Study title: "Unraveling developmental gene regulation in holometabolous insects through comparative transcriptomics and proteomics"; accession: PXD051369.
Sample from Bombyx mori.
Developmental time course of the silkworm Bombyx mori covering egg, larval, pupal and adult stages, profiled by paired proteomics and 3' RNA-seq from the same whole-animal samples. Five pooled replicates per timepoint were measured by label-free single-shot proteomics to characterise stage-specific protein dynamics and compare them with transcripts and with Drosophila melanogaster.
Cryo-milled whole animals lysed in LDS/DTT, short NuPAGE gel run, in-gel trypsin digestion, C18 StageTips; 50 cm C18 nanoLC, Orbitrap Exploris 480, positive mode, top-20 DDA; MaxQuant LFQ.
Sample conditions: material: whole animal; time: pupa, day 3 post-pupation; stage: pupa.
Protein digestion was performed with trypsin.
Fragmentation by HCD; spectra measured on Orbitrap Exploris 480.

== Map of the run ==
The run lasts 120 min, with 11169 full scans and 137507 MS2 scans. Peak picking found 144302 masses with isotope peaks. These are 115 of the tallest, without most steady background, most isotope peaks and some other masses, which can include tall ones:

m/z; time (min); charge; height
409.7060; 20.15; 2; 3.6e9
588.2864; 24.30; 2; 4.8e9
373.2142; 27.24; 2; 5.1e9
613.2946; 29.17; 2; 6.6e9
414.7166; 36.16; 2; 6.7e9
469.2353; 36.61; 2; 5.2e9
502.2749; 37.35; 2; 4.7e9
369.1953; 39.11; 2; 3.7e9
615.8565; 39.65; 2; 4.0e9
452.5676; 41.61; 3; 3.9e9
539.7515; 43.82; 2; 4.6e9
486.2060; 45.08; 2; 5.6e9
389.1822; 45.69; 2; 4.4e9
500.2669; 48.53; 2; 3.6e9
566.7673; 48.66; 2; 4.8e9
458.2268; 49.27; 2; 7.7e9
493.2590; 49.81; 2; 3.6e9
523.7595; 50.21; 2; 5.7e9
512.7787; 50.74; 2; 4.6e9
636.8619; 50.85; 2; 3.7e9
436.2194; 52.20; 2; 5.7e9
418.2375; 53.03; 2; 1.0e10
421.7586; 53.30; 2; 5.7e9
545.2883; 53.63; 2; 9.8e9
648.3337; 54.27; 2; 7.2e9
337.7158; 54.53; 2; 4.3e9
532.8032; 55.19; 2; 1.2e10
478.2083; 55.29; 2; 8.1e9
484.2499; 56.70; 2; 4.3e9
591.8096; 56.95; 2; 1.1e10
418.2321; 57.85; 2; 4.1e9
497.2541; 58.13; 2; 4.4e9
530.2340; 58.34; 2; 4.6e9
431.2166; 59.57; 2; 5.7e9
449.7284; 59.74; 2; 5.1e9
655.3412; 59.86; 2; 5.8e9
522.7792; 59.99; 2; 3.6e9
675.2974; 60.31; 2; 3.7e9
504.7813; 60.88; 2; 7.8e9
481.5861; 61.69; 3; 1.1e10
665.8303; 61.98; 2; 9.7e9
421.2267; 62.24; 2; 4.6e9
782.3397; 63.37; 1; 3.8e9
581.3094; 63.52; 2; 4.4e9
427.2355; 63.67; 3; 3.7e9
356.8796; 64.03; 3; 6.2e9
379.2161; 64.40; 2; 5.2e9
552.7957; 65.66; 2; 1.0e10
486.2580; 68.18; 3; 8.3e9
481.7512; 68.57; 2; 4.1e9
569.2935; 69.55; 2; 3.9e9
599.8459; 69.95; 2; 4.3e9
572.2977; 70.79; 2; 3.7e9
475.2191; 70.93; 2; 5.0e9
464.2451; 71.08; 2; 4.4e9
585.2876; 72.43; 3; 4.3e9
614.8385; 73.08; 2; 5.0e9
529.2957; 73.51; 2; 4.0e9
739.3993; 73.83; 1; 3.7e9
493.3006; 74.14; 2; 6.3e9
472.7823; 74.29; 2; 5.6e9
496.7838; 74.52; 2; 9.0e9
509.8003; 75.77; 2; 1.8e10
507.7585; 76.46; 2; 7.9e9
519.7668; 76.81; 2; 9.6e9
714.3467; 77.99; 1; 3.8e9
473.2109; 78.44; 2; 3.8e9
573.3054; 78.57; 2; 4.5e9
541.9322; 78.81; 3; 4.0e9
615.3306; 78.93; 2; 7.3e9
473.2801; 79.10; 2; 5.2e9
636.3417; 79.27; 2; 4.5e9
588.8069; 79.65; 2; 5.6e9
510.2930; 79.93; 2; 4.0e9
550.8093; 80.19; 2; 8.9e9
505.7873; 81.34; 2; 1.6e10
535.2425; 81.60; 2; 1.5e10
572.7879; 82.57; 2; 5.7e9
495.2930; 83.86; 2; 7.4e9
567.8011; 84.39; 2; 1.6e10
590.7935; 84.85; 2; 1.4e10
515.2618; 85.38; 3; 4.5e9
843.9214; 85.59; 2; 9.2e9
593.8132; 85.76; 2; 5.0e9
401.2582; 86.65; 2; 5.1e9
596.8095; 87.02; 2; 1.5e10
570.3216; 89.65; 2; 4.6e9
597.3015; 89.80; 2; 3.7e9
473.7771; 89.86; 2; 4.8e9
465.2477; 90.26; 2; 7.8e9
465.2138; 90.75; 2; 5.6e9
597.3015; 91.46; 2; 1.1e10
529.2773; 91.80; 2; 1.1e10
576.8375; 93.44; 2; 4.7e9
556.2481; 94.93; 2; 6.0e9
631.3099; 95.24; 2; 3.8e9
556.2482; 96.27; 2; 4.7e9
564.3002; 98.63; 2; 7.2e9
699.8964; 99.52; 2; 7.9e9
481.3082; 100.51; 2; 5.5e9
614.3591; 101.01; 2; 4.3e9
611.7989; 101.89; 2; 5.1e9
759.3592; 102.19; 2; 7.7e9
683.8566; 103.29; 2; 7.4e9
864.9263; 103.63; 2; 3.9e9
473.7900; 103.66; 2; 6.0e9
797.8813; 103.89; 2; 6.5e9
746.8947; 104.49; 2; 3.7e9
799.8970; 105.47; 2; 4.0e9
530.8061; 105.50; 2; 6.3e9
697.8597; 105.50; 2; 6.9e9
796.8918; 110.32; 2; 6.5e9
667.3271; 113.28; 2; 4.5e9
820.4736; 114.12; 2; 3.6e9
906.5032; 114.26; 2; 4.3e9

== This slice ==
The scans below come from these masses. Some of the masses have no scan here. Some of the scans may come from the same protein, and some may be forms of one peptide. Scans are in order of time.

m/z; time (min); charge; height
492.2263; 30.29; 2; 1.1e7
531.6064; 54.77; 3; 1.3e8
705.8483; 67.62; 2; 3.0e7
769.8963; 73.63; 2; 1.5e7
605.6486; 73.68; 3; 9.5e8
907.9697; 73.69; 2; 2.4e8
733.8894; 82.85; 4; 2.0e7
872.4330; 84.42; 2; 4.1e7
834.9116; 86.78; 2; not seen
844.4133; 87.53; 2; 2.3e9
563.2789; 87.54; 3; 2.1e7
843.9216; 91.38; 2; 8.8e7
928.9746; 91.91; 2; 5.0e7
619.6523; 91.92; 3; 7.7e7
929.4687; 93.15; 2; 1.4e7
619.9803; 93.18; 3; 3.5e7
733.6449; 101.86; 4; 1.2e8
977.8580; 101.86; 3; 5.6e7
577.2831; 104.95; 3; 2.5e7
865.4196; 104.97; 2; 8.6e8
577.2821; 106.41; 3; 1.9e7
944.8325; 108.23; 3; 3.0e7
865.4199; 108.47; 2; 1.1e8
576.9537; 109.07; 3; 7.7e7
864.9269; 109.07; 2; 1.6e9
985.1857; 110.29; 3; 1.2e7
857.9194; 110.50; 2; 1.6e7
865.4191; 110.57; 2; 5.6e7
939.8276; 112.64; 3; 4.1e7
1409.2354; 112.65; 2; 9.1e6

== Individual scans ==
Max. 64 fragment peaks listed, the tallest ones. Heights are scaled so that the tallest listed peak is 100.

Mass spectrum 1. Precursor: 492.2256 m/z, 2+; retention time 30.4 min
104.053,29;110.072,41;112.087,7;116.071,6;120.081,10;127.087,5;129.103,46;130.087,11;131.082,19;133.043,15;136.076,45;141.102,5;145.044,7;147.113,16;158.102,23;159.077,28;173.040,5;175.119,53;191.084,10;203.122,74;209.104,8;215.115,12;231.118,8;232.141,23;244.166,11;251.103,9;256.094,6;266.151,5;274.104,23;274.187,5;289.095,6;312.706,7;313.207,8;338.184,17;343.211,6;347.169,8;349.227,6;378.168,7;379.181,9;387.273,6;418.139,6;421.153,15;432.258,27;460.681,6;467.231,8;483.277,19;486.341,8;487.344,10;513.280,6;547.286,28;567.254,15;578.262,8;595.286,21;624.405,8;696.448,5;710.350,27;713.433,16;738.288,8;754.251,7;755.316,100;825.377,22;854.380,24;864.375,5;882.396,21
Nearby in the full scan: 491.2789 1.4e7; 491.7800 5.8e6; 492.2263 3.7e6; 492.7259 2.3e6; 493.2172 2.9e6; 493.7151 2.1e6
Plausible peptides:
  TGDYDSAVR: firm
Protein: Low molecular mass lipoprotein PBMHP-12 (P09335) (or a close relative)
Peaks accounted for:
imm R-17	112.087
a2	131.082
imm Y	136.076
b2	159.077
y1	175.119
b3-18	256.094
b3	274.104
y2	274.187
y4	432.258
y5	547.286
y6	710.350
y7	825.377
y8	882.396

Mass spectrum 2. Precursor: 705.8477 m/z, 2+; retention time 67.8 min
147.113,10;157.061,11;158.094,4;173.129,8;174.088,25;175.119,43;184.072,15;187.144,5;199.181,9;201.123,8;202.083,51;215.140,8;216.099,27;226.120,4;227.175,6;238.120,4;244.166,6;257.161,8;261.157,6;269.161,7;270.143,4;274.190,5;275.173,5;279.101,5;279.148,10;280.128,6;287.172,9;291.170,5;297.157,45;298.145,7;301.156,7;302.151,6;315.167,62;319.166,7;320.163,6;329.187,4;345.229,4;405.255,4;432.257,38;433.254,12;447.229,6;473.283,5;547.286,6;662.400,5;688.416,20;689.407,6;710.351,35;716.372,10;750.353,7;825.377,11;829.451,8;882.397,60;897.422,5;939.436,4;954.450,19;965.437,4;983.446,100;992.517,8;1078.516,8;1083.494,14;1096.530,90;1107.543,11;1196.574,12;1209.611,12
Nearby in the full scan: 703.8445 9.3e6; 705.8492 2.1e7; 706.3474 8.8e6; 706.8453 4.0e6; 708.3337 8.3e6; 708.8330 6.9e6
Relative to scan 1, this peptide measures about 427.24 Da heavier. The peaks in common include that scan's y1, y2, y4, y5, y6, y7 and y8.
Plausible peptides:
  NSILTGDYDSAVR: firm
Protein: Low molecular mass lipoprotein PBMHP-12 (P09335) (or a close relative)
Peaks accounted for:
y1-17	158.094
internal SI-28	173.129
a2	174.088
y1	175.119
b2-18	184.072
internal LT-28	187.144
internal IL-28	199.181
internal SI	201.123
b2	202.083
internal LT	215.140
internal IL	227.175
y2-17	257.161
y2	274.190
internal DY	279.101
a3	287.172
b3-18	297.157
b3	315.167
y3	345.229
y4	432.257
y5	547.286
y6	710.351
y7	825.377
y8	882.397
y9-18	965.437
y9	983.446
y10-18	1078.516
y10	1096.530
y11	1209.611

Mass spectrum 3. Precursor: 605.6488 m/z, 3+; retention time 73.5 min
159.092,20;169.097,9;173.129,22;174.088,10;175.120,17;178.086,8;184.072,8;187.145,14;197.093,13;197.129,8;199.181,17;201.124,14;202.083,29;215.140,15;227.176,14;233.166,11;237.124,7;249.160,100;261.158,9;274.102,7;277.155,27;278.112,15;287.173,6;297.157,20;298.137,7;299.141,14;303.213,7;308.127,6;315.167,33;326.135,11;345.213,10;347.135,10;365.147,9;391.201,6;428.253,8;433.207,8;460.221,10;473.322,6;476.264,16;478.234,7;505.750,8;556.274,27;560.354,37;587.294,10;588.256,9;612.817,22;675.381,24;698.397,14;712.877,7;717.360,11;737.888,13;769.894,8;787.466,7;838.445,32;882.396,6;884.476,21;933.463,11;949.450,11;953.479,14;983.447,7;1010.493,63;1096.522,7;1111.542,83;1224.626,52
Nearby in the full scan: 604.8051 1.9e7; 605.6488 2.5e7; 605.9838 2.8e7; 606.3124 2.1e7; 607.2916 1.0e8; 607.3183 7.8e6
Plausible peptides:
  LYNSILTGDYDSAVRK: firm
Protein: Low molecular mass lipoprotein PBMHP-12 (P09335)
Peaks accounted for:
internal SI-28	173.129
internal NS-28	174.088
internal NS-18	184.072
internal LT-28	187.145
internal LT-18	197.129
internal IL-28	199.181
internal SI	201.124
internal NS	202.083
internal LT	215.140
internal IL	227.176
a2	249.160
internal TGD	274.102
b2	277.155
internal YN	278.112
internal NSI-18	297.157
y2	303.213
internal NSI	315.167
internal YNS-18	347.135
internal YNS	365.147
b3	391.201
internal NSIL	428.253
b4-18	460.221
y4	473.322
b4	478.234
y9(2+)	505.750
y10(2+)	556.274
y5	560.354
y11(2+)	612.817
y6	675.381
y13(2+)	712.877
y14(2+)	769.894
y7	838.445
y8	953.479
y9	1010.493
y10	1111.542
y11	1224.626

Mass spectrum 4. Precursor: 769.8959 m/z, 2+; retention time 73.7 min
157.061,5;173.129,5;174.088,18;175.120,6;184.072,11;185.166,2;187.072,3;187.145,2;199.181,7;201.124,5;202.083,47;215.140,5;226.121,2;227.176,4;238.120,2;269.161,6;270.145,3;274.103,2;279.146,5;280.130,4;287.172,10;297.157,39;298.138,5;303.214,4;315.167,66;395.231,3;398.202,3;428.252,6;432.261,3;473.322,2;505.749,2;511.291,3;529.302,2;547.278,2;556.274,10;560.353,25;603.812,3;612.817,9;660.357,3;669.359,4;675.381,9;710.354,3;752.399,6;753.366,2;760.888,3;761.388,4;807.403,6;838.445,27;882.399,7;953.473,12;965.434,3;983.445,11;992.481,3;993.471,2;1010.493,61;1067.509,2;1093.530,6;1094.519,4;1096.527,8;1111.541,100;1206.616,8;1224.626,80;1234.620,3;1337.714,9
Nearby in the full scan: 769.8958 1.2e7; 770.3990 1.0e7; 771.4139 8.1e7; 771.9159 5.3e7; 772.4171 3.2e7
Relative to scan 2, this peptide measures about 128.10 Da heavier. The peaks in common include that scan's b2 and b3. Shifted by that mass: scan 2's y1 to 303.214 (y2 here), y3 to 473.322 (y4 here), y4 to 560.353 (y5 here), y5 to 675.381 (y6 here), y6 to 838.445 (y7 here).
Plausible peptides:
  NSILTGDYDSAVRK: firm
Protein: Low molecular mass lipoprotein PBMHP-12 (P09335)
Peaks accounted for:
internal SI-28	173.129
a2	174.088
b2-18	184.072
internal LT-28	187.145
internal IL-28	199.181
internal SI	201.124
b2	202.083
internal LT	215.140
internal IL	227.176
internal TGD	274.103
a3	287.172
b3-18	297.157
b3-17	298.138
y2	303.214
b3	315.167
b4	428.252
y4	473.322
y9(2+)	505.749
b5-18	511.291
b5	529.302
y10(2+)	556.274
y5	560.353
y11-18(2+)	603.812
y11(2+)	612.817
y12-18(2+)	660.357
y12(2+)	669.359
y6	675.381
precursor-18(2+)	760.888
precursor-17(2+)	761.388
y7	838.445
y8	953.473
y9-18	992.481
y9-17	993.471
y9	1010.493
y10-18	1093.530
y10-17	1094.519
y10	1111.541
y11-18	1206.616
y11	1224.626
y12	1337.714

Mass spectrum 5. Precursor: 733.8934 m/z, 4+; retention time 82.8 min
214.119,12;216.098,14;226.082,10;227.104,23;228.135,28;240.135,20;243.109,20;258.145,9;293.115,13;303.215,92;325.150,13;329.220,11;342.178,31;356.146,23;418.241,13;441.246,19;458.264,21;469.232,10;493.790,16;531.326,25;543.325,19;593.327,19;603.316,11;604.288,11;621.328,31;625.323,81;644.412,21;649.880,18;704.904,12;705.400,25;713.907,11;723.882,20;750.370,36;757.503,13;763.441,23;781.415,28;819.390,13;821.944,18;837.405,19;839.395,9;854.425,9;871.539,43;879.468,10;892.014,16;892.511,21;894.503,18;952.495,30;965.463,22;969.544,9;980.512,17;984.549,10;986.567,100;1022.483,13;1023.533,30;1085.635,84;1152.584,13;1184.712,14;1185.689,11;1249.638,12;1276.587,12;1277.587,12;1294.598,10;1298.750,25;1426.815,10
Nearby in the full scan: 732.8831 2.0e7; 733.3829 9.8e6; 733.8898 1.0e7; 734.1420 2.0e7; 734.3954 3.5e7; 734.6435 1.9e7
Plausible peptides:
  KSLEYESQGQGSIVQNVVN[+0.9840]NLIIDKR: good
Protein: Low molecular mass lipoprotein PBMHP-12 (P09335)
Peaks accounted for:
internal NV	214.119
internal SQ	216.098
internal VQ	228.135
internal GSI-18	240.135
internal QN	243.109
internal GSI	258.145
internal EY	293.115
y2	303.215
b3	329.220
internal VQN	342.178
y3	418.241
internal VQNV	441.246
b4	458.264
y8(2+)	493.790
y4	531.326
y9(2+)	543.325
b5-18	603.316
b11(2+)	604.288
b5	621.328
y5	644.412
y11(2+)	649.880
y12-18(2+)	704.904
y12-17(2+)	705.400
y12(2+)	713.907
b6	750.370
y6	757.503
y13(2+)	763.441
b7-18	819.390
b7	837.405
y7	871.539
y16(2+)	892.014
y16(2+) M+1	892.511
b8	965.463
y8-17	969.544
y18(2+)	984.549
y8	986.567
b9	1022.483
y9	1085.635
y10	1184.712
b23-17(2+)	1249.638
b12-18	1276.587
b12-17	1277.587
b12	1294.598
y11	1298.750
y12	1426.815

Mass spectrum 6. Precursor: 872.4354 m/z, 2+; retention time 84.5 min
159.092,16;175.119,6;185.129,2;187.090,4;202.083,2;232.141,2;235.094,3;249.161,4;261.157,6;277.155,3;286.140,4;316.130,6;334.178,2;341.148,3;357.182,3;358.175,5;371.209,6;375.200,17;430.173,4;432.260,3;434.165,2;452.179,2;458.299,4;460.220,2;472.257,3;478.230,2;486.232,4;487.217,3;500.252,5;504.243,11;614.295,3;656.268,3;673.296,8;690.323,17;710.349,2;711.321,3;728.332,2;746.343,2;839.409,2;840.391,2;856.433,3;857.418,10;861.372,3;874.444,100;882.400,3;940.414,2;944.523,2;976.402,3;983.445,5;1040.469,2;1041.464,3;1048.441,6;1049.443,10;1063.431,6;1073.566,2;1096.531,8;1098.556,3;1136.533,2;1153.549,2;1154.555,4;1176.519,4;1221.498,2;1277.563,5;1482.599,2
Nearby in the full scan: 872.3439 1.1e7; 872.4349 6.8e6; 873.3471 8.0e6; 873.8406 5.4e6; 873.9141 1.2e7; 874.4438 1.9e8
Plausible peptides:
  LYNSILTGD[+57.0215]YDSAVR: speculative
  [+57.0215]-LYNSILTGDYDSAVR: speculative
Protein: Low molecular mass lipoprotein PBMHP-12 (P09335) (or a close relative), if the peptide is right
Peaks accounted for, taking the likeliest candidate:
y1	175.119
a2	249.161
b2	277.155
y4	432.260
b4-18	460.220
b4	478.230
y6	710.349
y7	882.400
y9	1040.469
y10-17	1136.533
y10	1153.549

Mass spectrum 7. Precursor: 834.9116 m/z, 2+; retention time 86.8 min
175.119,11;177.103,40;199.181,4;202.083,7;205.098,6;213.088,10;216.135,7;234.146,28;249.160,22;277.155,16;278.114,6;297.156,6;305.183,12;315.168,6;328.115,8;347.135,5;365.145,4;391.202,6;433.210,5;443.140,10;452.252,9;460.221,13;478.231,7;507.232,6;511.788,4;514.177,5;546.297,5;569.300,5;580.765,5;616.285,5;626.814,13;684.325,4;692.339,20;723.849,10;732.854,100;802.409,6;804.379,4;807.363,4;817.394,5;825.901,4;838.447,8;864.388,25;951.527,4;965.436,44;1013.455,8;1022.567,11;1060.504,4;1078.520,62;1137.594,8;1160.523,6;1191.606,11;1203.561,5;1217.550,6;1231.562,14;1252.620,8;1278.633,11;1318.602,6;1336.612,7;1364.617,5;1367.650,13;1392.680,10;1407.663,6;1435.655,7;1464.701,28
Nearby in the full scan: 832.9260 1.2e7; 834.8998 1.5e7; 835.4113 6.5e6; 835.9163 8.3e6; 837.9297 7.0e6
Against scan 3, this peptide measures about 146.12 Da lighter. Recurring here: scan 3's b2, b3 and b4. Shifted by that mass: that scan's y7 to 692.339 (y6 here), y8 to 807.363 (y7 here), y9 to 864.388 (y8 here), y10 to 965.436 (y9 here), y11 to 1078.520 (y10 here).
Plausible peptides:
  LYNSILTGDYD[-18.0106]SAVR: tentative
  LYNSILTGDYDS[-18.0106]AVR: speculative
Protein: Low molecular mass lipoprotein PBMHP-12 (P09335) (or a close relative)
Peaks accounted for, taking the likeliest candidate:
y1	175.119
a2	249.160
b2	277.155
internal NSI-18	297.156
internal NSI	315.168
internal YNS-18	347.135
internal YNS	365.145
b3	391.202
b4-18	460.221
b4	478.231
y6	692.339
y7	807.363
y8	864.388
y9	965.436
y10-18	1060.504
y10	1078.520
y11	1191.606
y12	1278.633
y13	1392.680

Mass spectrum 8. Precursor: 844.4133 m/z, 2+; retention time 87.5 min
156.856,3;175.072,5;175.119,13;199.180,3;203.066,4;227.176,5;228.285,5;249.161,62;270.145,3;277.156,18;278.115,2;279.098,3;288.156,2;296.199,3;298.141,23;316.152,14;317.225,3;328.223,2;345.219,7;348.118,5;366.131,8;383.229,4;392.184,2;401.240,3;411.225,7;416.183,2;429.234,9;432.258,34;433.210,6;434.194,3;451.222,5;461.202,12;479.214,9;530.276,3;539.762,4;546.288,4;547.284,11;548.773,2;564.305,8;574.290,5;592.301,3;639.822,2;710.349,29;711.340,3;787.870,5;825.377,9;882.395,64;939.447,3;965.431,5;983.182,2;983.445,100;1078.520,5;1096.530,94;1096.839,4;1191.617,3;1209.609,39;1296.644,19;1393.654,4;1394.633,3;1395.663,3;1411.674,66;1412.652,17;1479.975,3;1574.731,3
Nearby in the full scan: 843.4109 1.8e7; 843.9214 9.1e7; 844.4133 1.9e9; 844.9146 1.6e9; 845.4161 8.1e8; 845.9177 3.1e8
Compared with scan 2, this peptide measures about 277.13 Da heavier. The peaks in common include scan 2's y4, y5, y6, y7, y8, y9, y10 and y11. Shifted by that mass: scan 2's b2 to 479.214 (b4 here), b3 to 592.301 (b5 here).
Plausible peptides:
  LYN[+0.9840]SILTGDYDSAVR: firm
Protein: Low molecular mass lipoprotein PBMHP-12 (P09335) (or a close relative)
Peaks accounted for:
internal N[+0.9840]S-28	175.072
y1	175.119
internal IL-28	199.180
internal N[+0.9840]S	203.066
internal IL	227.176
a2	249.161
b2	277.156
internal YN[+0.9840]	279.098
internal N[+0.9840]SI-18	298.141
internal N[+0.9840]SI	316.152
internal ILT	328.223
internal YN[+0.9840]S-18	348.118
internal YN[+0.9840]S	366.131
b3	392.184
internal N[+0.9840]SIL	429.234
y4	432.258
a4	451.222
b4-18	461.202
b4	479.214
y10-18(2+)	539.762
y5	547.284
y10(2+)	548.773
a5	564.305
b5-18	574.290
b5	592.301
y12-18(2+)	639.822
y6	710.349
y14(2+)	787.870
y7	825.377
y8	882.395
y9-18	965.431
y9	983.445
y10-18	1078.520
y10	1096.530
y11-18	1191.617
y11	1209.609
y12	1296.644
y13-18	1393.654
y13-17	1394.633
y13	1411.674
y14	1574.731

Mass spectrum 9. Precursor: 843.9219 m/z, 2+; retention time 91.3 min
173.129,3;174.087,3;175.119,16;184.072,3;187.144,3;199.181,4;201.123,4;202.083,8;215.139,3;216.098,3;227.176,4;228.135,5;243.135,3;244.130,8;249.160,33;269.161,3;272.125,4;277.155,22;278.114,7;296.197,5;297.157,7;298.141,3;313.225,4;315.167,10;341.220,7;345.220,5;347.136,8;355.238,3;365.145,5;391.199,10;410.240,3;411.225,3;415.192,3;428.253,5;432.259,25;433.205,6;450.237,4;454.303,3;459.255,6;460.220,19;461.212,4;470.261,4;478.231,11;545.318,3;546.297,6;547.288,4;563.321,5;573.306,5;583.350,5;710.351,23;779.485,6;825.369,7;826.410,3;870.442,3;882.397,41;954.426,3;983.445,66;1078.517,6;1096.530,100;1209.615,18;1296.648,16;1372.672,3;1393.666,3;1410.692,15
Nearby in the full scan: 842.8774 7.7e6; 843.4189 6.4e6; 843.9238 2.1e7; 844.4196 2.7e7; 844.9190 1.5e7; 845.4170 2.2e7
Compared with scan 8, this peptide measures about 0.98 Da lighter. Shared peaks include scan 8's y5, y6, y7, y8, y9, y10, y11 and y12. Shifted by that mass: scan 8's b3 to 391.199, b4 to 478.231, y13 to 1410.692.
Plausible peptides:
  LYNSILTGDYDSAVR: firm
Protein: Low molecular mass lipoprotein PBMHP-12 (P09335) (or a close relative)
Peaks accounted for:
internal SI-28	173.129
internal NS-28	174.087
y1	175.119
internal NS-18	184.072
internal LT-28	187.144
internal IL-28	199.181
internal SI	201.123
internal NS	202.083
internal LT	215.139
internal IL	227.176
a2	249.160
b2	277.155
internal YN	278.114
internal NSI-18	297.157
internal NSI	315.167
internal YNS-18	347.136
internal YNS	365.145
b3	391.199
internal NSIL	428.253
y4	432.259
a4	450.237
b4-18	460.220
b4	478.231
y5	547.288
b5-18	573.306
y6	710.351
y7	825.369
y8	882.397
y9	983.445
y10-18	1078.517
y10	1096.530
y11	1209.615
y12	1296.648
y13-17	1393.666
y13	1410.692

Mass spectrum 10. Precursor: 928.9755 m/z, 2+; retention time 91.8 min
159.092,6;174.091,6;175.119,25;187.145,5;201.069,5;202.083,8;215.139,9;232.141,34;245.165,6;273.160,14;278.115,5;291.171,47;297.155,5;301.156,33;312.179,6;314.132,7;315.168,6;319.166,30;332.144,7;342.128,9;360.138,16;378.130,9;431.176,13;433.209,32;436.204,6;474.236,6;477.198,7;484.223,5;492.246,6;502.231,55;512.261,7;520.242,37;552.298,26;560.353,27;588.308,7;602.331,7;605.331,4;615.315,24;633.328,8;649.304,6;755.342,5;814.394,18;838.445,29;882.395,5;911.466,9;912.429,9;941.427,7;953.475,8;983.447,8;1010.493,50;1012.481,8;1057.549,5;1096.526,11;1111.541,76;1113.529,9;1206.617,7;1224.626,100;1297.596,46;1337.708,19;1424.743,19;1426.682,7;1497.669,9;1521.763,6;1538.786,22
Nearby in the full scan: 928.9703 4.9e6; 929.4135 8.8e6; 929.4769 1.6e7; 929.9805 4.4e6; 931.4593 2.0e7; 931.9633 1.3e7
Against scan 3, the neutral mass is about 42.01 Da heavier. Shared peaks include that scan's y5, y7, y8, y9, y10 and y11. Shifted by that mass: scan 3's b2 to 319.166, b3 to 433.209, b4 to 520.242.
Plausible peptides:
  [+42.0106]-LYNSILTGDYDSAVRK: good
Protein: Low molecular mass lipoprotein PBMHP-12 (P09335)
Peaks accounted for:
internal LT-28	187.145
internal NS	202.083
internal LT	215.139
internal YN	278.115
a2	291.171
internal NSI-18	297.155
b2-18	301.156
internal NSI	315.168
b2	319.166
b3	433.209
a4	492.246
b4-18	502.231
b4	520.242
y5	560.353
a5	605.331
b5-18	615.315
b5	633.328
y7	838.445
y8	953.475
y9	1010.493
y10	1111.541
y11-18	1206.617
y11	1224.626
b11	1297.596
y12	1337.708
y13	1424.743
y14-17	1521.763
y14	1538.786

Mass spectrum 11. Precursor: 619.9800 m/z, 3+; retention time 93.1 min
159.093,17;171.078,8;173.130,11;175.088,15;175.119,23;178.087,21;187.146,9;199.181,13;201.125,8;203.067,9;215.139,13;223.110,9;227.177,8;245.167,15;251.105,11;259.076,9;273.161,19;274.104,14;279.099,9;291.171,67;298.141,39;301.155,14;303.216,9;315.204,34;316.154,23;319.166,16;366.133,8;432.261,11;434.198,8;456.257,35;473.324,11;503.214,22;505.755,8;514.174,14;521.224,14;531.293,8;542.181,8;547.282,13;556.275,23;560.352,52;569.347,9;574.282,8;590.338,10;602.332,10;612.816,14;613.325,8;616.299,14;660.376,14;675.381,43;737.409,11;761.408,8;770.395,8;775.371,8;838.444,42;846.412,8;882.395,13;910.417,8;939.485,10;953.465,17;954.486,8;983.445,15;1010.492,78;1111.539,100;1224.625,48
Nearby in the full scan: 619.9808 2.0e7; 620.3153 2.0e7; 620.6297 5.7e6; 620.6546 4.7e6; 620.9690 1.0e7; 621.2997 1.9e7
Relative to scan 3, the neutral mass is about 42.99 Da heavier. The peaks in common include scan 3's y7, y8, y9, y9(2+), y10, y10(2+), y11 and y11(2+).
Plausible peptides:
  [+43.0058]-LYNSILTGDYDSAVRK: good
Protein: Low molecular mass lipoprotein PBMHP-12 (P09335)
Peaks accounted for:
internal TGD	274.104
y2	303.216
internal YDS	366.133
y4	473.324
y9(2+)	505.755
y10(2+)	556.275
y5	560.352
y11(2+)	612.816
y6	675.381
y7	838.444
y8	953.465
y9	1010.492
y10	1111.539
y11	1224.625

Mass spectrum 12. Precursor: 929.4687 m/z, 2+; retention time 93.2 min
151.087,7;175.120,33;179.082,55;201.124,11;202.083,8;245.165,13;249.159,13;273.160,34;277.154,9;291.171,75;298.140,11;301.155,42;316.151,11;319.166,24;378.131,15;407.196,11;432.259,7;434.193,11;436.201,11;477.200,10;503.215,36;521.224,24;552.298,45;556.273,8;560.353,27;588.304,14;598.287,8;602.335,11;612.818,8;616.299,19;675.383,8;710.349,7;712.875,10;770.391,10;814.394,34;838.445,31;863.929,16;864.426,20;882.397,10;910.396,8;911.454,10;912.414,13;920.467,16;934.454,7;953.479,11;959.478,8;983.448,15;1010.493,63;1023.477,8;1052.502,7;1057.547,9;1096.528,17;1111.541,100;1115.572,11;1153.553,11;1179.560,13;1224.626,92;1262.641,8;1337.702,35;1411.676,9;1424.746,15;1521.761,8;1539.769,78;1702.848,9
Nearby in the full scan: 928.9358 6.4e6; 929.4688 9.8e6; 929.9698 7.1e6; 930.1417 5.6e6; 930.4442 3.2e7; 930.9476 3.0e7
Plausible peptides:
  [+43.0058]-LYNSILTGDYDSAVRK: tentative
Protein: Low molecular mass lipoprotein PBMHP-12 (P09335), if the peptide is right
Peaks accounted for:
y10(2+)	556.273
y5	560.353
y11(2+)	612.818
y6	675.383
y13(2+)	712.875
y7	838.445
precursor-18(2+)	920.467
y8	953.479
y9	1010.493
y10	1111.541
y11	1224.626
y12	1337.702
y13	1424.746
y14-17	1521.761

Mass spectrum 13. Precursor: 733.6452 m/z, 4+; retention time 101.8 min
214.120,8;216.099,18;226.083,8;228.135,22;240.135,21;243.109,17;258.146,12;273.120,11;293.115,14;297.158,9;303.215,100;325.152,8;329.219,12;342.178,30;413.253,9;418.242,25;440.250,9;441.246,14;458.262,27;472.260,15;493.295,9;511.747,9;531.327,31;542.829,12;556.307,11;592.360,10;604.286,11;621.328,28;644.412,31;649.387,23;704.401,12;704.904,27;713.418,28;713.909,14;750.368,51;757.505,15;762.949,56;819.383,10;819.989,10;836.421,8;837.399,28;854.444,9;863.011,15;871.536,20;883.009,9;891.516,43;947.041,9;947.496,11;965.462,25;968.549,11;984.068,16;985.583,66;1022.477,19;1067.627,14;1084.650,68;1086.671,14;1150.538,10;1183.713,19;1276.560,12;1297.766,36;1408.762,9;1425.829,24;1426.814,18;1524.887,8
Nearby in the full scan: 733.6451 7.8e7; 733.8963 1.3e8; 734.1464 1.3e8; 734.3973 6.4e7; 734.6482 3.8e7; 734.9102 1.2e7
Compared with scan 5, this peptide measures about 0.99 Da lighter. Shared peaks include that scan's b9, b11(2+), y2, y3, y4, y5, y6 and y7. Shifted by that mass, divided by the ion's charge: that scan's y8 to 985.583, y8(2+) to 493.295, y9 to 1084.650, y9(2+) to 542.829, y10 to 1183.713.
Plausible peptides:
  KSLEYESQGQGSIVQNVVNNLIIDKR: firm
Protein: Low molecular mass lipoprotein PBMHP-12 (P09335)
Peaks accounted for:
internal NV	214.120
internal SQ	216.099
internal VQ	228.135
internal GSI-18	240.135
internal QN	243.109
internal GSI	258.146
internal SQG	273.120
internal EY	293.115
y2	303.215
b3	329.219
internal VQN	342.178
y3	418.242
b4-18	440.250
internal VQNV	441.246
b4	458.262
y8(2+)	493.295
b9(2+)	511.747
y4	531.327
y9(2+)	542.829
y10(2+)	592.360
b11(2+)	604.286
b5	621.328
y5	644.412
y11(2+)	649.387
y12-18(2+)	704.401
y12-17(2+)	704.904
y12(2+)	713.418
b6	750.368
y6	757.505
y13(2+)	762.949
b7-18	819.383
b7	837.399
y15(2+)	863.011
y7	871.536
y16-17(2+)	883.009
y16(2+)	891.516
y17-17(2+)	947.041
b8	965.462
y8-17	968.549
y18(2+)	984.068
y8	985.583
b9	1022.477
y9-17	1067.627
y9	1084.650
b10	1150.538
y10	1183.713
y11	1297.766
y12	1425.829
y13	1524.887

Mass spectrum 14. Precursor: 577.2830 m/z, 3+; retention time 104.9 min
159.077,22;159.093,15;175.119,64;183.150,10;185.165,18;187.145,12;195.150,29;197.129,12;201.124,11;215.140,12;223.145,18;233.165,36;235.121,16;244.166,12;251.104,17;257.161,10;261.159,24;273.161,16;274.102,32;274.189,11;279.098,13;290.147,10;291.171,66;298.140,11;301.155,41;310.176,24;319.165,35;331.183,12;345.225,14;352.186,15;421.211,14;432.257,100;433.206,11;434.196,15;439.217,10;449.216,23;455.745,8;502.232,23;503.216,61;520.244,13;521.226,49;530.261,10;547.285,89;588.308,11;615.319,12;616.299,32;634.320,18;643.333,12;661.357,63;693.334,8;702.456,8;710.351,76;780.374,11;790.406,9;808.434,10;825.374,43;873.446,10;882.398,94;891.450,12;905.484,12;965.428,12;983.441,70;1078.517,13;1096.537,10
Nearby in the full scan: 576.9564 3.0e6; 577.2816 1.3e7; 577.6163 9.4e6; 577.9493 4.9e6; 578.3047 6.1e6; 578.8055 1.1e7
Against scan 9, the neutral mass is about 43.00 Da heavier. Shared peaks include that scan's y1, y4, y5, y6, y7, y8, y9 and y10.
Plausible peptides:
  [+43.0058]-LYNSILTGDYDSAVR: good
Protein: Low molecular mass lipoprotein PBMHP-12 (P09335) (or a close relative)
Peaks accounted for:
internal TG	159.077
y1	175.119
internal LT-28	187.145
internal LT-18	197.129
internal SI	201.124
internal LT	215.140
internal DY-28	251.104
y2-17	257.161
internal TGD	274.102
y2	274.189
internal DY	279.098
y3	345.225
y4	432.257
y5-17	530.261
y5	547.285
b5	634.320
y6	710.351
y7	825.374
y8	882.398
b8	905.484
y9-18	965.428
y9	983.441
y10-18	1078.517
y10	1096.537

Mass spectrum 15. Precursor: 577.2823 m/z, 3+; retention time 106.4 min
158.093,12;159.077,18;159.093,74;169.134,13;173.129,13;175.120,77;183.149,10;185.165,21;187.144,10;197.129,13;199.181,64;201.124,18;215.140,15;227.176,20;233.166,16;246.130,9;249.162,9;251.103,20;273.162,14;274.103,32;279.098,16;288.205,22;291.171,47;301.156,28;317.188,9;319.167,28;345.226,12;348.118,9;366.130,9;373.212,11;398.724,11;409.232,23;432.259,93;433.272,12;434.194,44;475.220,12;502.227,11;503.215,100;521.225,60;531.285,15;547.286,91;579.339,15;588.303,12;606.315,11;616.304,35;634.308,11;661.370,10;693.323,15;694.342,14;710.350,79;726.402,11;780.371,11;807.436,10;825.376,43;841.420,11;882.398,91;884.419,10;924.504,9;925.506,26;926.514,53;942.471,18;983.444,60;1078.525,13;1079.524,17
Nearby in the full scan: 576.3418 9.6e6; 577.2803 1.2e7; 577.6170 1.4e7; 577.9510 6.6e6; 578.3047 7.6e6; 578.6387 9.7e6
Same precursor as scan 14. The peaks in common include that scan's y1, y3, y4, y5, y6, y7, y8 and y9.
Plausible peptides:
  [+43.0058]-LYNSILTGDYDSAVR: fair
Protein: Low molecular mass lipoprotein PBMHP-12 (P09335) (or a close relative), if the peptide is right
Peaks accounted for:
y1-17	158.093
internal TG	159.077
internal SI-28	173.129
y1	175.120
internal LT-28	187.144
internal LT-18	197.129
internal IL-28	199.181
internal SI	201.124
internal LT	215.140
internal IL	227.176
internal DY-28	251.103
internal TGD	274.103
internal DY	279.098
y3	345.226
internal YDS-18	348.118
internal YDS	366.130
y4	432.259
y5	547.286
y6-17	693.323
y6	710.350
y7	825.376
y8	882.398
y9	983.444
y10-18	1078.525
y10-18 M+1	1079.524

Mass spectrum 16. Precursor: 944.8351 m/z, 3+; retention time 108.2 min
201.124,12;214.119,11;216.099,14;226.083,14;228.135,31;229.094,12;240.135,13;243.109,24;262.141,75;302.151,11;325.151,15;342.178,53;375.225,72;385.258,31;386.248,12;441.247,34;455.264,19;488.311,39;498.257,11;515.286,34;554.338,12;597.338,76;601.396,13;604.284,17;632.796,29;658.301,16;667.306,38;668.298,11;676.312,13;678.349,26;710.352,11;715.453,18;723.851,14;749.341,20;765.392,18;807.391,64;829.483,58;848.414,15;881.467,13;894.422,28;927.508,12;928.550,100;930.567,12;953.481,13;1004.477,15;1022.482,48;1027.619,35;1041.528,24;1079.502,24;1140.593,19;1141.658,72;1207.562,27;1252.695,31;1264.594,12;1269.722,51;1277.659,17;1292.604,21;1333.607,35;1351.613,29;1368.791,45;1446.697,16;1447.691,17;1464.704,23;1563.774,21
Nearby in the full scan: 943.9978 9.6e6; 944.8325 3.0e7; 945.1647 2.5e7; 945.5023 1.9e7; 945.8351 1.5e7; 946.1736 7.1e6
Plausible peptides:
  K[+57.0215]SLEYESQGQGSIVQNVVNNLIIDK: fair
Protein: Low molecular mass lipoprotein PBMHP-12 (P09335), if the peptide is right
Peaks accounted for:
internal SL	201.124
internal NV	214.119
internal SQ	216.099
internal VQ	228.135
internal NN	229.094
internal QN	243.109
y2	262.141
internal VQN	342.178
y3	375.225
internal VQNV	441.247
internal IVQN	455.264
y4	488.311
b4-17	498.257
b4	515.286
y5	601.396
b10(2+)	604.284
b11(2+)	632.796
b12-18(2+)	667.306
b12(2+)	676.312
b5	678.349
b13-18(2+)	723.851
b6	807.391
y7	829.483
b7	894.422
y8	928.550
b8-18	1004.477
b8	1022.482
y9	1027.619
b9	1079.502
y10	1141.658
b10	1207.562
y11-17	1252.695
b11	1264.594
y11	1269.722
b23-17(2+)	1277.659
b12-18	1333.607
b12	1351.613
y12	1368.791
b13-18	1446.697
b13-18 M+1	1447.691
b13	1464.704
b14	1563.774

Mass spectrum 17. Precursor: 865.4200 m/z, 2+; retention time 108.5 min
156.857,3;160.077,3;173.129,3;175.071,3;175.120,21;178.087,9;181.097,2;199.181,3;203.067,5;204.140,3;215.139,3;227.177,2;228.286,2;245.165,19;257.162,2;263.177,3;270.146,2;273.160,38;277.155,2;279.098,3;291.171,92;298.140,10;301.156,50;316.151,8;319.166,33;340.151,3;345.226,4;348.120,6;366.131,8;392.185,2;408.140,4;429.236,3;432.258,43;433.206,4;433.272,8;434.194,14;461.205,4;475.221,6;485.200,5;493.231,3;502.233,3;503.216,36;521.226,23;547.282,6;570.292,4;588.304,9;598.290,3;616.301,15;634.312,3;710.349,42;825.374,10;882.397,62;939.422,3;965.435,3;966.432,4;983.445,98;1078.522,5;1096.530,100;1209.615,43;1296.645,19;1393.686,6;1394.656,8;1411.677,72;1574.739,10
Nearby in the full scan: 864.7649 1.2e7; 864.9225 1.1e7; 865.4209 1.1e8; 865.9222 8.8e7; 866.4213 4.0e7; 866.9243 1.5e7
The same neutral mass as scan 14, at another charge, but 4 min later. Recurring here: that scan's y3, y4, y5, y6, y7, y8, y9 and y10.
Plausible peptides:
  [+43.0058]-LYNSILTGDYDSAVR: fair
Protein: Low molecular mass lipoprotein PBMHP-12 (P09335) (or a close relative), if the peptide is right
Peaks accounted for:
internal DS-28	175.071
y1	175.120
internal IL-28	199.181
internal DS	203.067
internal LT	215.139
internal IL	227.177
y2-17	257.162
internal DY	279.098
y3	345.226
internal YDS-18	348.120
internal YDS	366.131
y4	432.258
y5	547.282
y6	710.349
y7	825.374
y8	882.397
y9-18	965.435
y9-18 M+1	966.432
y9	983.445
y10-18	1078.522
y10	1096.530
y11	1209.615
y12	1296.645

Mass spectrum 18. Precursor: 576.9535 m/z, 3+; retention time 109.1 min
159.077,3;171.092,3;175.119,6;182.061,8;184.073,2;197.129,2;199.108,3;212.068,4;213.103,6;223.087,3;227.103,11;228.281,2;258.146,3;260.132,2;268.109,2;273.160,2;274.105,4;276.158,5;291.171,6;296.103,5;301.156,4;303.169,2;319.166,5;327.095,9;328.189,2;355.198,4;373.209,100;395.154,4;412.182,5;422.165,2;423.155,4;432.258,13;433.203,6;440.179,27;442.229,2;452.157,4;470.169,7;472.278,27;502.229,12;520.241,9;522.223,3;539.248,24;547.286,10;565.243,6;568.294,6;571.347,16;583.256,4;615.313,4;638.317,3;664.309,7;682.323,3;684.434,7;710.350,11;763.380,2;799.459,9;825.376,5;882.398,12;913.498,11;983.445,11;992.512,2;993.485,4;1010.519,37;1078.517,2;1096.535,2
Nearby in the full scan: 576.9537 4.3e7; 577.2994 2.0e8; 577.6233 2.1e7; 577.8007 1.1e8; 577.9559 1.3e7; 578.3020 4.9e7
Compared with scan 9, the neutral mass is about 42.01 Da heavier. Shared peaks include that scan's y1, y4, y5, y6, y7, y8, y9 and y10. Shifted by that mass: scan 9's b2 to 319.166, b4 to 520.241.
Plausible peptides:
  [+42.0106]-LYNSILTGDYDSAVR: good
Protein: Low molecular mass lipoprotein PBMHP-12 (P09335) (or a close relative)
Peaks accounted for:
y1	175.119
internal SAV	258.146
internal TGD	274.105
a2	291.171
b2-18	301.156
b2	319.166
y4	432.258
b4-18	502.229
b4	520.241
y5	547.286
b5-18	615.313
y6	710.350
y7	825.376
y8	882.398
y9	983.445
y10-18	1078.517
y10	1096.535

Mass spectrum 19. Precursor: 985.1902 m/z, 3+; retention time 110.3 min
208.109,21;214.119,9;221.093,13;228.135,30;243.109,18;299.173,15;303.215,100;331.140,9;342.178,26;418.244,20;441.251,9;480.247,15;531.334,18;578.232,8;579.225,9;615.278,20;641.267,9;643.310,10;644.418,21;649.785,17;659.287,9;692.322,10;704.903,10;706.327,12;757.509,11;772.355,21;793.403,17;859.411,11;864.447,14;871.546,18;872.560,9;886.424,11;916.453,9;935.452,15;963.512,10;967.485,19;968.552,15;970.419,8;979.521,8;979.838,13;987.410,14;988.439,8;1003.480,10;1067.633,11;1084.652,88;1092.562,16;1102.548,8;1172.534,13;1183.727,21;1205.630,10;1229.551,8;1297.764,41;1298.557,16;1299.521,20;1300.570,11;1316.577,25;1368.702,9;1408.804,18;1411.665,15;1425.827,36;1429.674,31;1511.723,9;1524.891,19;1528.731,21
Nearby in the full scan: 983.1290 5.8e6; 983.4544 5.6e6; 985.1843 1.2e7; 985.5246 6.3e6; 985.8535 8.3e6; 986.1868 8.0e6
Against scan 13, this peptide measures about 22.00 Da heavier. Recurring here: that scan's y5, y6, y7, y9, y10, y11, y12 and y13. Shifted by that mass, divided by the ion's charge: that scan's b4 to 480.247, b5 to 643.310, b6 to 772.355, b10 to 1172.534, b11(2+) to 615.278.
Plausible peptides:
  KSLEYESQGQGSIVQNVVNNLIIDKR plus a sodium ion in place of a proton (+21.982 Da), site not determined: good
Protein: Low molecular mass lipoprotein PBMHP-12 (P09335)
Peaks accounted for:
internal NV	214.119
internal VQ	228.135
internal QN	243.109
y2	303.215
internal VQN	342.178
y3	418.244
internal VQNV	441.251
b4	480.247
y4	531.334
b11(2+)	615.278
b5	643.310
y5	644.418
b12-18(2+)	649.785
y12-17(2+)	704.903
b13-18(2+)	706.327
y6	757.509
b6	772.355
y7	871.546
b17(2+)	935.452
y8-17	968.552
b8-17	970.419
precursor-17(3+)	979.521
y9-17	1067.633
y9	1084.652
b10	1172.534
y10	1183.727
b11	1229.551
y11	1297.764
b12-18	1298.557
b12	1316.577
y12-17	1408.804
b13-18	1411.665
y12	1425.827
b13	1429.674
b14-17	1511.723
y13	1524.891
b14	1528.731

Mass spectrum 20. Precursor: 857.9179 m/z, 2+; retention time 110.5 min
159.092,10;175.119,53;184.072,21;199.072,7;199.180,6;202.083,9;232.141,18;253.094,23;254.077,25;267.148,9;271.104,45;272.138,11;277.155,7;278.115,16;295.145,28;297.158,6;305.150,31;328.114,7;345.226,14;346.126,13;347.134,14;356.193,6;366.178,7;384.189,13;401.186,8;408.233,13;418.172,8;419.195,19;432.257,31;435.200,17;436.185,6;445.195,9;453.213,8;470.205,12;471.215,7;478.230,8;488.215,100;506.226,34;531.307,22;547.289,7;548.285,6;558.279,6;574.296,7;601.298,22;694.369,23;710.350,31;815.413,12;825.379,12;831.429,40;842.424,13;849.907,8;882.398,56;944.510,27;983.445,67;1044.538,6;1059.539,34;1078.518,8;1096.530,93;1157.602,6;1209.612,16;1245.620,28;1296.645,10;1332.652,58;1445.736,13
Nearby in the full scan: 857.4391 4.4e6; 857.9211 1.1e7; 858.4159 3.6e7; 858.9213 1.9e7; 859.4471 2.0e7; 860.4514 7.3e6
Against scan 9, this peptide measures about 27.99 Da heavier. Shared peaks include that scan's y5, y6, y7, y8, y9, y10, y11 and y12. Moved by the same mass: scan 9's b2 to 305.150, b3 to 419.195, b4 to 506.226.
Plausible peptides:
  [+27.9949]-LYNSILTGDYDSAVR: good
Protein: Low molecular mass lipoprotein PBMHP-12 (P09335) (or a close relative)
Peaks accounted for:
y1	175.119
internal NS-18	184.072
internal NS	202.083
a2	277.155
internal YN	278.115
b2	305.150
y3	345.226
b3-18	401.186
b3	419.195
y4	432.257
a4	478.230
b4-18	488.215
b4	506.226
y5	547.289
b5-18	601.298
y6	710.350
y7	825.379
y8	882.398
y9	983.445
y10-18	1078.518
y10	1096.530
y11	1209.612
y12	1296.645

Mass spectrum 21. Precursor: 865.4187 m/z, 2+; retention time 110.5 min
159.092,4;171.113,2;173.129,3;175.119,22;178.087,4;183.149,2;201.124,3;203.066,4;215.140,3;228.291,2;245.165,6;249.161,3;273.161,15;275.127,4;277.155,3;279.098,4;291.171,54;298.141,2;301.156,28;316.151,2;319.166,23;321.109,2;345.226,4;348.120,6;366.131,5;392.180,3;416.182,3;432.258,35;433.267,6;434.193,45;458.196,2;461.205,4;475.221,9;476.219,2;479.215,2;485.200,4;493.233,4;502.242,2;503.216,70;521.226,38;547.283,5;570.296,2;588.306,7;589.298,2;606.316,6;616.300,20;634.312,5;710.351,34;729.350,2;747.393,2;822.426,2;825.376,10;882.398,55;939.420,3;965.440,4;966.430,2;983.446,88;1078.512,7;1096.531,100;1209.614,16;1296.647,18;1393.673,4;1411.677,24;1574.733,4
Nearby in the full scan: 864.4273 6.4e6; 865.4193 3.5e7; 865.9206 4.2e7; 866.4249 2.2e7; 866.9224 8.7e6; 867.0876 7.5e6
The same neutral mass as scan 14, in a different charge state, but 6 min later. The peaks in common include scan 14's y3, y4, y5, y6, y7, y8, y9 and y10.
Plausible peptides:
  [+43.0058]-LYNSILTGDYDSAVR: fair
Protein: Low molecular mass lipoprotein PBMHP-12 (P09335) (or a close relative), if the peptide is right
Peaks accounted for:
internal AV	171.113
internal SI-28	173.129
y1	175.119
internal SI	201.124
internal DS	203.066
internal LT	215.140
internal DY	279.098
y3	345.226
internal YDS-18	348.120
internal YDS	366.131
y4	432.258
y5	547.283
y6	710.351
y7	825.376
y8	882.398
y9-18	965.440
y9	983.446
y10-18	1078.512
y10	1096.531
y11	1209.614
y12	1296.647
y13-17	1393.673

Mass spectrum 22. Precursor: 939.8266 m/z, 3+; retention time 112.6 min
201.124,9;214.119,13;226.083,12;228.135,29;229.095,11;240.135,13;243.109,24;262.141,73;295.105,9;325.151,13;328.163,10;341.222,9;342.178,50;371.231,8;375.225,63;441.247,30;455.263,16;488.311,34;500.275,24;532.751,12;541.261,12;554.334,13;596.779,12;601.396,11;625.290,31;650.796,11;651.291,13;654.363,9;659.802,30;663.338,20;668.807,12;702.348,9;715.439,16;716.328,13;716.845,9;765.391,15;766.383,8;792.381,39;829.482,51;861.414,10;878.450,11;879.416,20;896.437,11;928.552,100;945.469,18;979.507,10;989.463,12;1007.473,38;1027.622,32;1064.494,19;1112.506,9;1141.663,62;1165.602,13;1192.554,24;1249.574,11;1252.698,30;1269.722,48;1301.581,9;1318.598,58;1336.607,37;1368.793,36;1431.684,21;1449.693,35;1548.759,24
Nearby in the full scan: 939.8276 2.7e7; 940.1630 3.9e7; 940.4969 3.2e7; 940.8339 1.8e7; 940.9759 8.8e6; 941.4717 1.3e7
Plausible peptides:
  [+42.0106]-KSLEYESQGQGSIVQNVVNNLIIDK: fair
Protein: Low molecular mass lipoprotein PBMHP-12 (P09335), if the peptide is right
Peaks accounted for:
internal SL	201.124
internal NV	214.119
internal VQ	228.135
internal NN	229.095
b2-18	240.135
internal QN	243.109
y2	262.141
internal VNN	328.163
internal IVQ	341.222
internal VQN	342.178
b3	371.231
y3	375.225
internal VQNV	441.247
internal IVQN	455.263
y4	488.311
b4	500.275
b9(2+)	532.751
b10(2+)	596.779
y5	601.396
b11(2+)	625.290
b12-18(2+)	659.802
b5	663.338
b12(2+)	668.807
y6	715.439
b6	792.381
y7	829.482
b7	879.416
y8	928.552
b17(2+)	945.469
b8-18	989.463
b8	1007.473
y9	1027.622
b9	1064.494
y10	1141.663
b10	1192.554
b11	1249.574
y11-17	1252.698
y11	1269.722
b12-18	1318.598
b12	1336.607
y12	1368.793
b13-18	1431.684
b13	1449.693
b14	1548.759

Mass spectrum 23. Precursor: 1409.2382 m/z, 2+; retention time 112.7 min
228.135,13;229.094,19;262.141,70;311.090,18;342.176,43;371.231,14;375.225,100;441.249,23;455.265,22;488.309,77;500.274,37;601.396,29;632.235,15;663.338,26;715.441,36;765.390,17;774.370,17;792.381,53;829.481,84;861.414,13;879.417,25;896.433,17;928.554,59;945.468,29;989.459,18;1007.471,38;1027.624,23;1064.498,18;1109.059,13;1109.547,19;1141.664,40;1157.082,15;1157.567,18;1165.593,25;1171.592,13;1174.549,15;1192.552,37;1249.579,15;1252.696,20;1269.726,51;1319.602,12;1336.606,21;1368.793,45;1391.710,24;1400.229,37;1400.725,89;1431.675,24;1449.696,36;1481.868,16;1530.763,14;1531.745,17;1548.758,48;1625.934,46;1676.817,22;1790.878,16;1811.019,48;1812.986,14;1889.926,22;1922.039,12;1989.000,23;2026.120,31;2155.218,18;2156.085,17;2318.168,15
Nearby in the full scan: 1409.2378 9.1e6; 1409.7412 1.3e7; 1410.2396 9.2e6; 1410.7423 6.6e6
Plausible peptides:
  [+42.0106]-KSLEYESQGQGSIVQNVVNNLIIDK: fair
Protein: Low molecular mass lipoprotein PBMHP-12 (P09335), if the peptide is right
Peaks accounted for:
internal VQ	228.135
internal NN	229.094
y2	262.141
internal VQN	342.176
b3	371.231
y3	375.225
internal VQNV	441.249
internal IVQN	455.265
y4	488.309
b4	500.274
y5	601.396
b5	663.338
y6	715.441
b6-18	774.370
b6	792.381
y7	829.481
b7-18	861.414
b7	879.417
y8	928.554
b17(2+)	945.468
b8-18	989.459
b8	1007.471
y9	1027.624
b9	1064.498
b20(2+)	1109.059
y10	1141.664
b21-17(2+)	1157.082
b21(2+)	1165.593
b10-18	1174.549
b10	1192.552
b11	1249.579
y11-17	1252.696
y11	1269.726
b12-17	1319.602
b12	1336.606
y12	1368.793
precursor-18(2+)	1400.229
precursor-17(2+)	1400.725
b13-18	1431.675
b13	1449.696
y13	1481.868
b14-18	1530.763
b14-17	1531.745
b14	1548.758
y15	1625.934
b15	1676.817
b16	1790.878
y17	1811.019
b17	1889.926
y18-17	1922.039
b18	1989.000
y19	2026.120

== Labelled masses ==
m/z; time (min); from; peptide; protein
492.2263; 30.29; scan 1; TGDYDSAVR; Low molecular mass lipoprotein PBMHP-12 (P09335) (or a close relative)
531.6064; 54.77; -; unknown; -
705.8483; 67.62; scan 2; NSILTGDYDSAVR; Low molecular mass lipoprotein PBMHP-12 (P09335) (or a close relative)
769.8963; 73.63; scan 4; NSILTGDYDSAVRK; Low molecular mass lipoprotein PBMHP-12 (P09335)
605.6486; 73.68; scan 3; LYNSILTGDYDSAVRK; Low molecular mass lipoprotein PBMHP-12 (P09335)
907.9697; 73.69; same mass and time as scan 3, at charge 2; LYNSILTGDYDSAVRK; Low molecular mass lipoprotein PBMHP-12 (P09335)
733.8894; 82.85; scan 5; KSLEYESQGQGSIVQNVVN[+0.9840]NLIIDKR; Low molecular mass lipoprotein PBMHP-12 (P09335)
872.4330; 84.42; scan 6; LYNSILTGD[+57.0215]YDSAVR (only a guess); Low molecular mass lipoprotein PBMHP-12 (P09335) (or a close relative), if the peptide is right
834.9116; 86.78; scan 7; LYNSILTGDYD[-18.0106]SAVR (site uncertain); Low molecular mass lipoprotein PBMHP-12 (P09335) (or a close relative)
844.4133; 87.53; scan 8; LYN[+0.9840]SILTGDYDSAVR; Low molecular mass lipoprotein PBMHP-12 (P09335) (or a close relative)
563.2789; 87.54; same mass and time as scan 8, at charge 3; LYN[+0.9840]SILTGDYDSAVR; Low molecular mass lipoprotein PBMHP-12 (P09335) (or a close relative)
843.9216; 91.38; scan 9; LYNSILTGDYDSAVR; Low molecular mass lipoprotein PBMHP-12 (P09335) (or a close relative)
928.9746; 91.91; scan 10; [+42.0106]-LYNSILTGDYDSAVRK; Low molecular mass lipoprotein PBMHP-12 (P09335)
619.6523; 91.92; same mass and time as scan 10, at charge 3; [+42.0106]-LYNSILTGDYDSAVRK; Low molecular mass lipoprotein PBMHP-12 (P09335)
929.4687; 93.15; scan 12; [+43.0058]-LYNSILTGDYDSAVRK (only a guess); Low molecular mass lipoprotein PBMHP-12 (P09335), if the peptide is right
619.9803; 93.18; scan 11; [+43.0058]-LYNSILTGDYDSAVRK; Low molecular mass lipoprotein PBMHP-12 (P09335)
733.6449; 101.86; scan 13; KSLEYESQGQGSIVQNVVNNLIIDKR; Low molecular mass lipoprotein PBMHP-12 (P09335)
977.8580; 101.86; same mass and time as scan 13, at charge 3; KSLEYESQGQGSIVQNVVNNLIIDKR; Low molecular mass lipoprotein PBMHP-12 (P09335)
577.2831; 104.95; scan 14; [+43.0058]-LYNSILTGDYDSAVR; Low molecular mass lipoprotein PBMHP-12 (P09335) (or a close relative)
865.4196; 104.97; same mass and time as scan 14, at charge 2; [+43.0058]-LYNSILTGDYDSAVR; Low molecular mass lipoprotein PBMHP-12 (P09335) (or a close relative)
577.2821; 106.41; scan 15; [+43.0058]-LYNSILTGDYDSAVR (uncertain); Low molecular mass lipoprotein PBMHP-12 (P09335) (or a close relative), if the peptide is right
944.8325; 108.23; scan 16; K[+57.0215]SLEYESQGQGSIVQNVVNNLIIDK (uncertain); Low molecular mass lipoprotein PBMHP-12 (P09335), if the peptide is right
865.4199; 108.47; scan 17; [+43.0058]-LYNSILTGDYDSAVR (uncertain); Low molecular mass lipoprotein PBMHP-12 (P09335) (or a close relative), if the peptide is right
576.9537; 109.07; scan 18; [+42.0106]-LYNSILTGDYDSAVR; Low molecular mass lipoprotein PBMHP-12 (P09335) (or a close relative)
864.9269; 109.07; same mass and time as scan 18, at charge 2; [+42.0106]-LYNSILTGDYDSAVR; Low molecular mass lipoprotein PBMHP-12 (P09335) (or a close relative)
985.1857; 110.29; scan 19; KSLEYESQGQGSIVQNVVNNLIIDKR and a sodium ion in place of a proton (+21.982 Da), position not fixed by the fragments; Low molecular mass lipoprotein PBMHP-12 (P09335)
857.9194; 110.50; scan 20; [+27.9949]-LYNSILTGDYDSAVR; Low molecular mass lipoprotein PBMHP-12 (P09335) (or a close relative)
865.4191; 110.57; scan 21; [+43.0058]-LYNSILTGDYDSAVR (uncertain); Low molecular mass lipoprotein PBMHP-12 (P09335) (or a close relative), if the peptide is right
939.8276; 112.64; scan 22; [+42.0106]-KSLEYESQGQGSIVQNVVNNLIIDK (uncertain); Low molecular mass lipoprotein PBMHP-12 (P09335), if the peptide is right
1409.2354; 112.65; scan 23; [+42.0106]-KSLEYESQGQGSIVQNVVNNLIIDK (uncertain); Low molecular mass lipoprotein PBMHP-12 (P09335), if the peptide is right

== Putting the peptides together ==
- Scans 1, 2, 3, 4, 5, 7, 8, 9, 10, 11, 13, 14, 18, 19 and 20: 6 peptides of Low molecular mass lipoprotein PBMHP-12 (P09335). These scans cover residues 37-77 of its 264 residues. 3 of the peptides could also come from a close relative. Scans 6, 12, 15, 16, 17, 21, 22 and 23 may belong here too.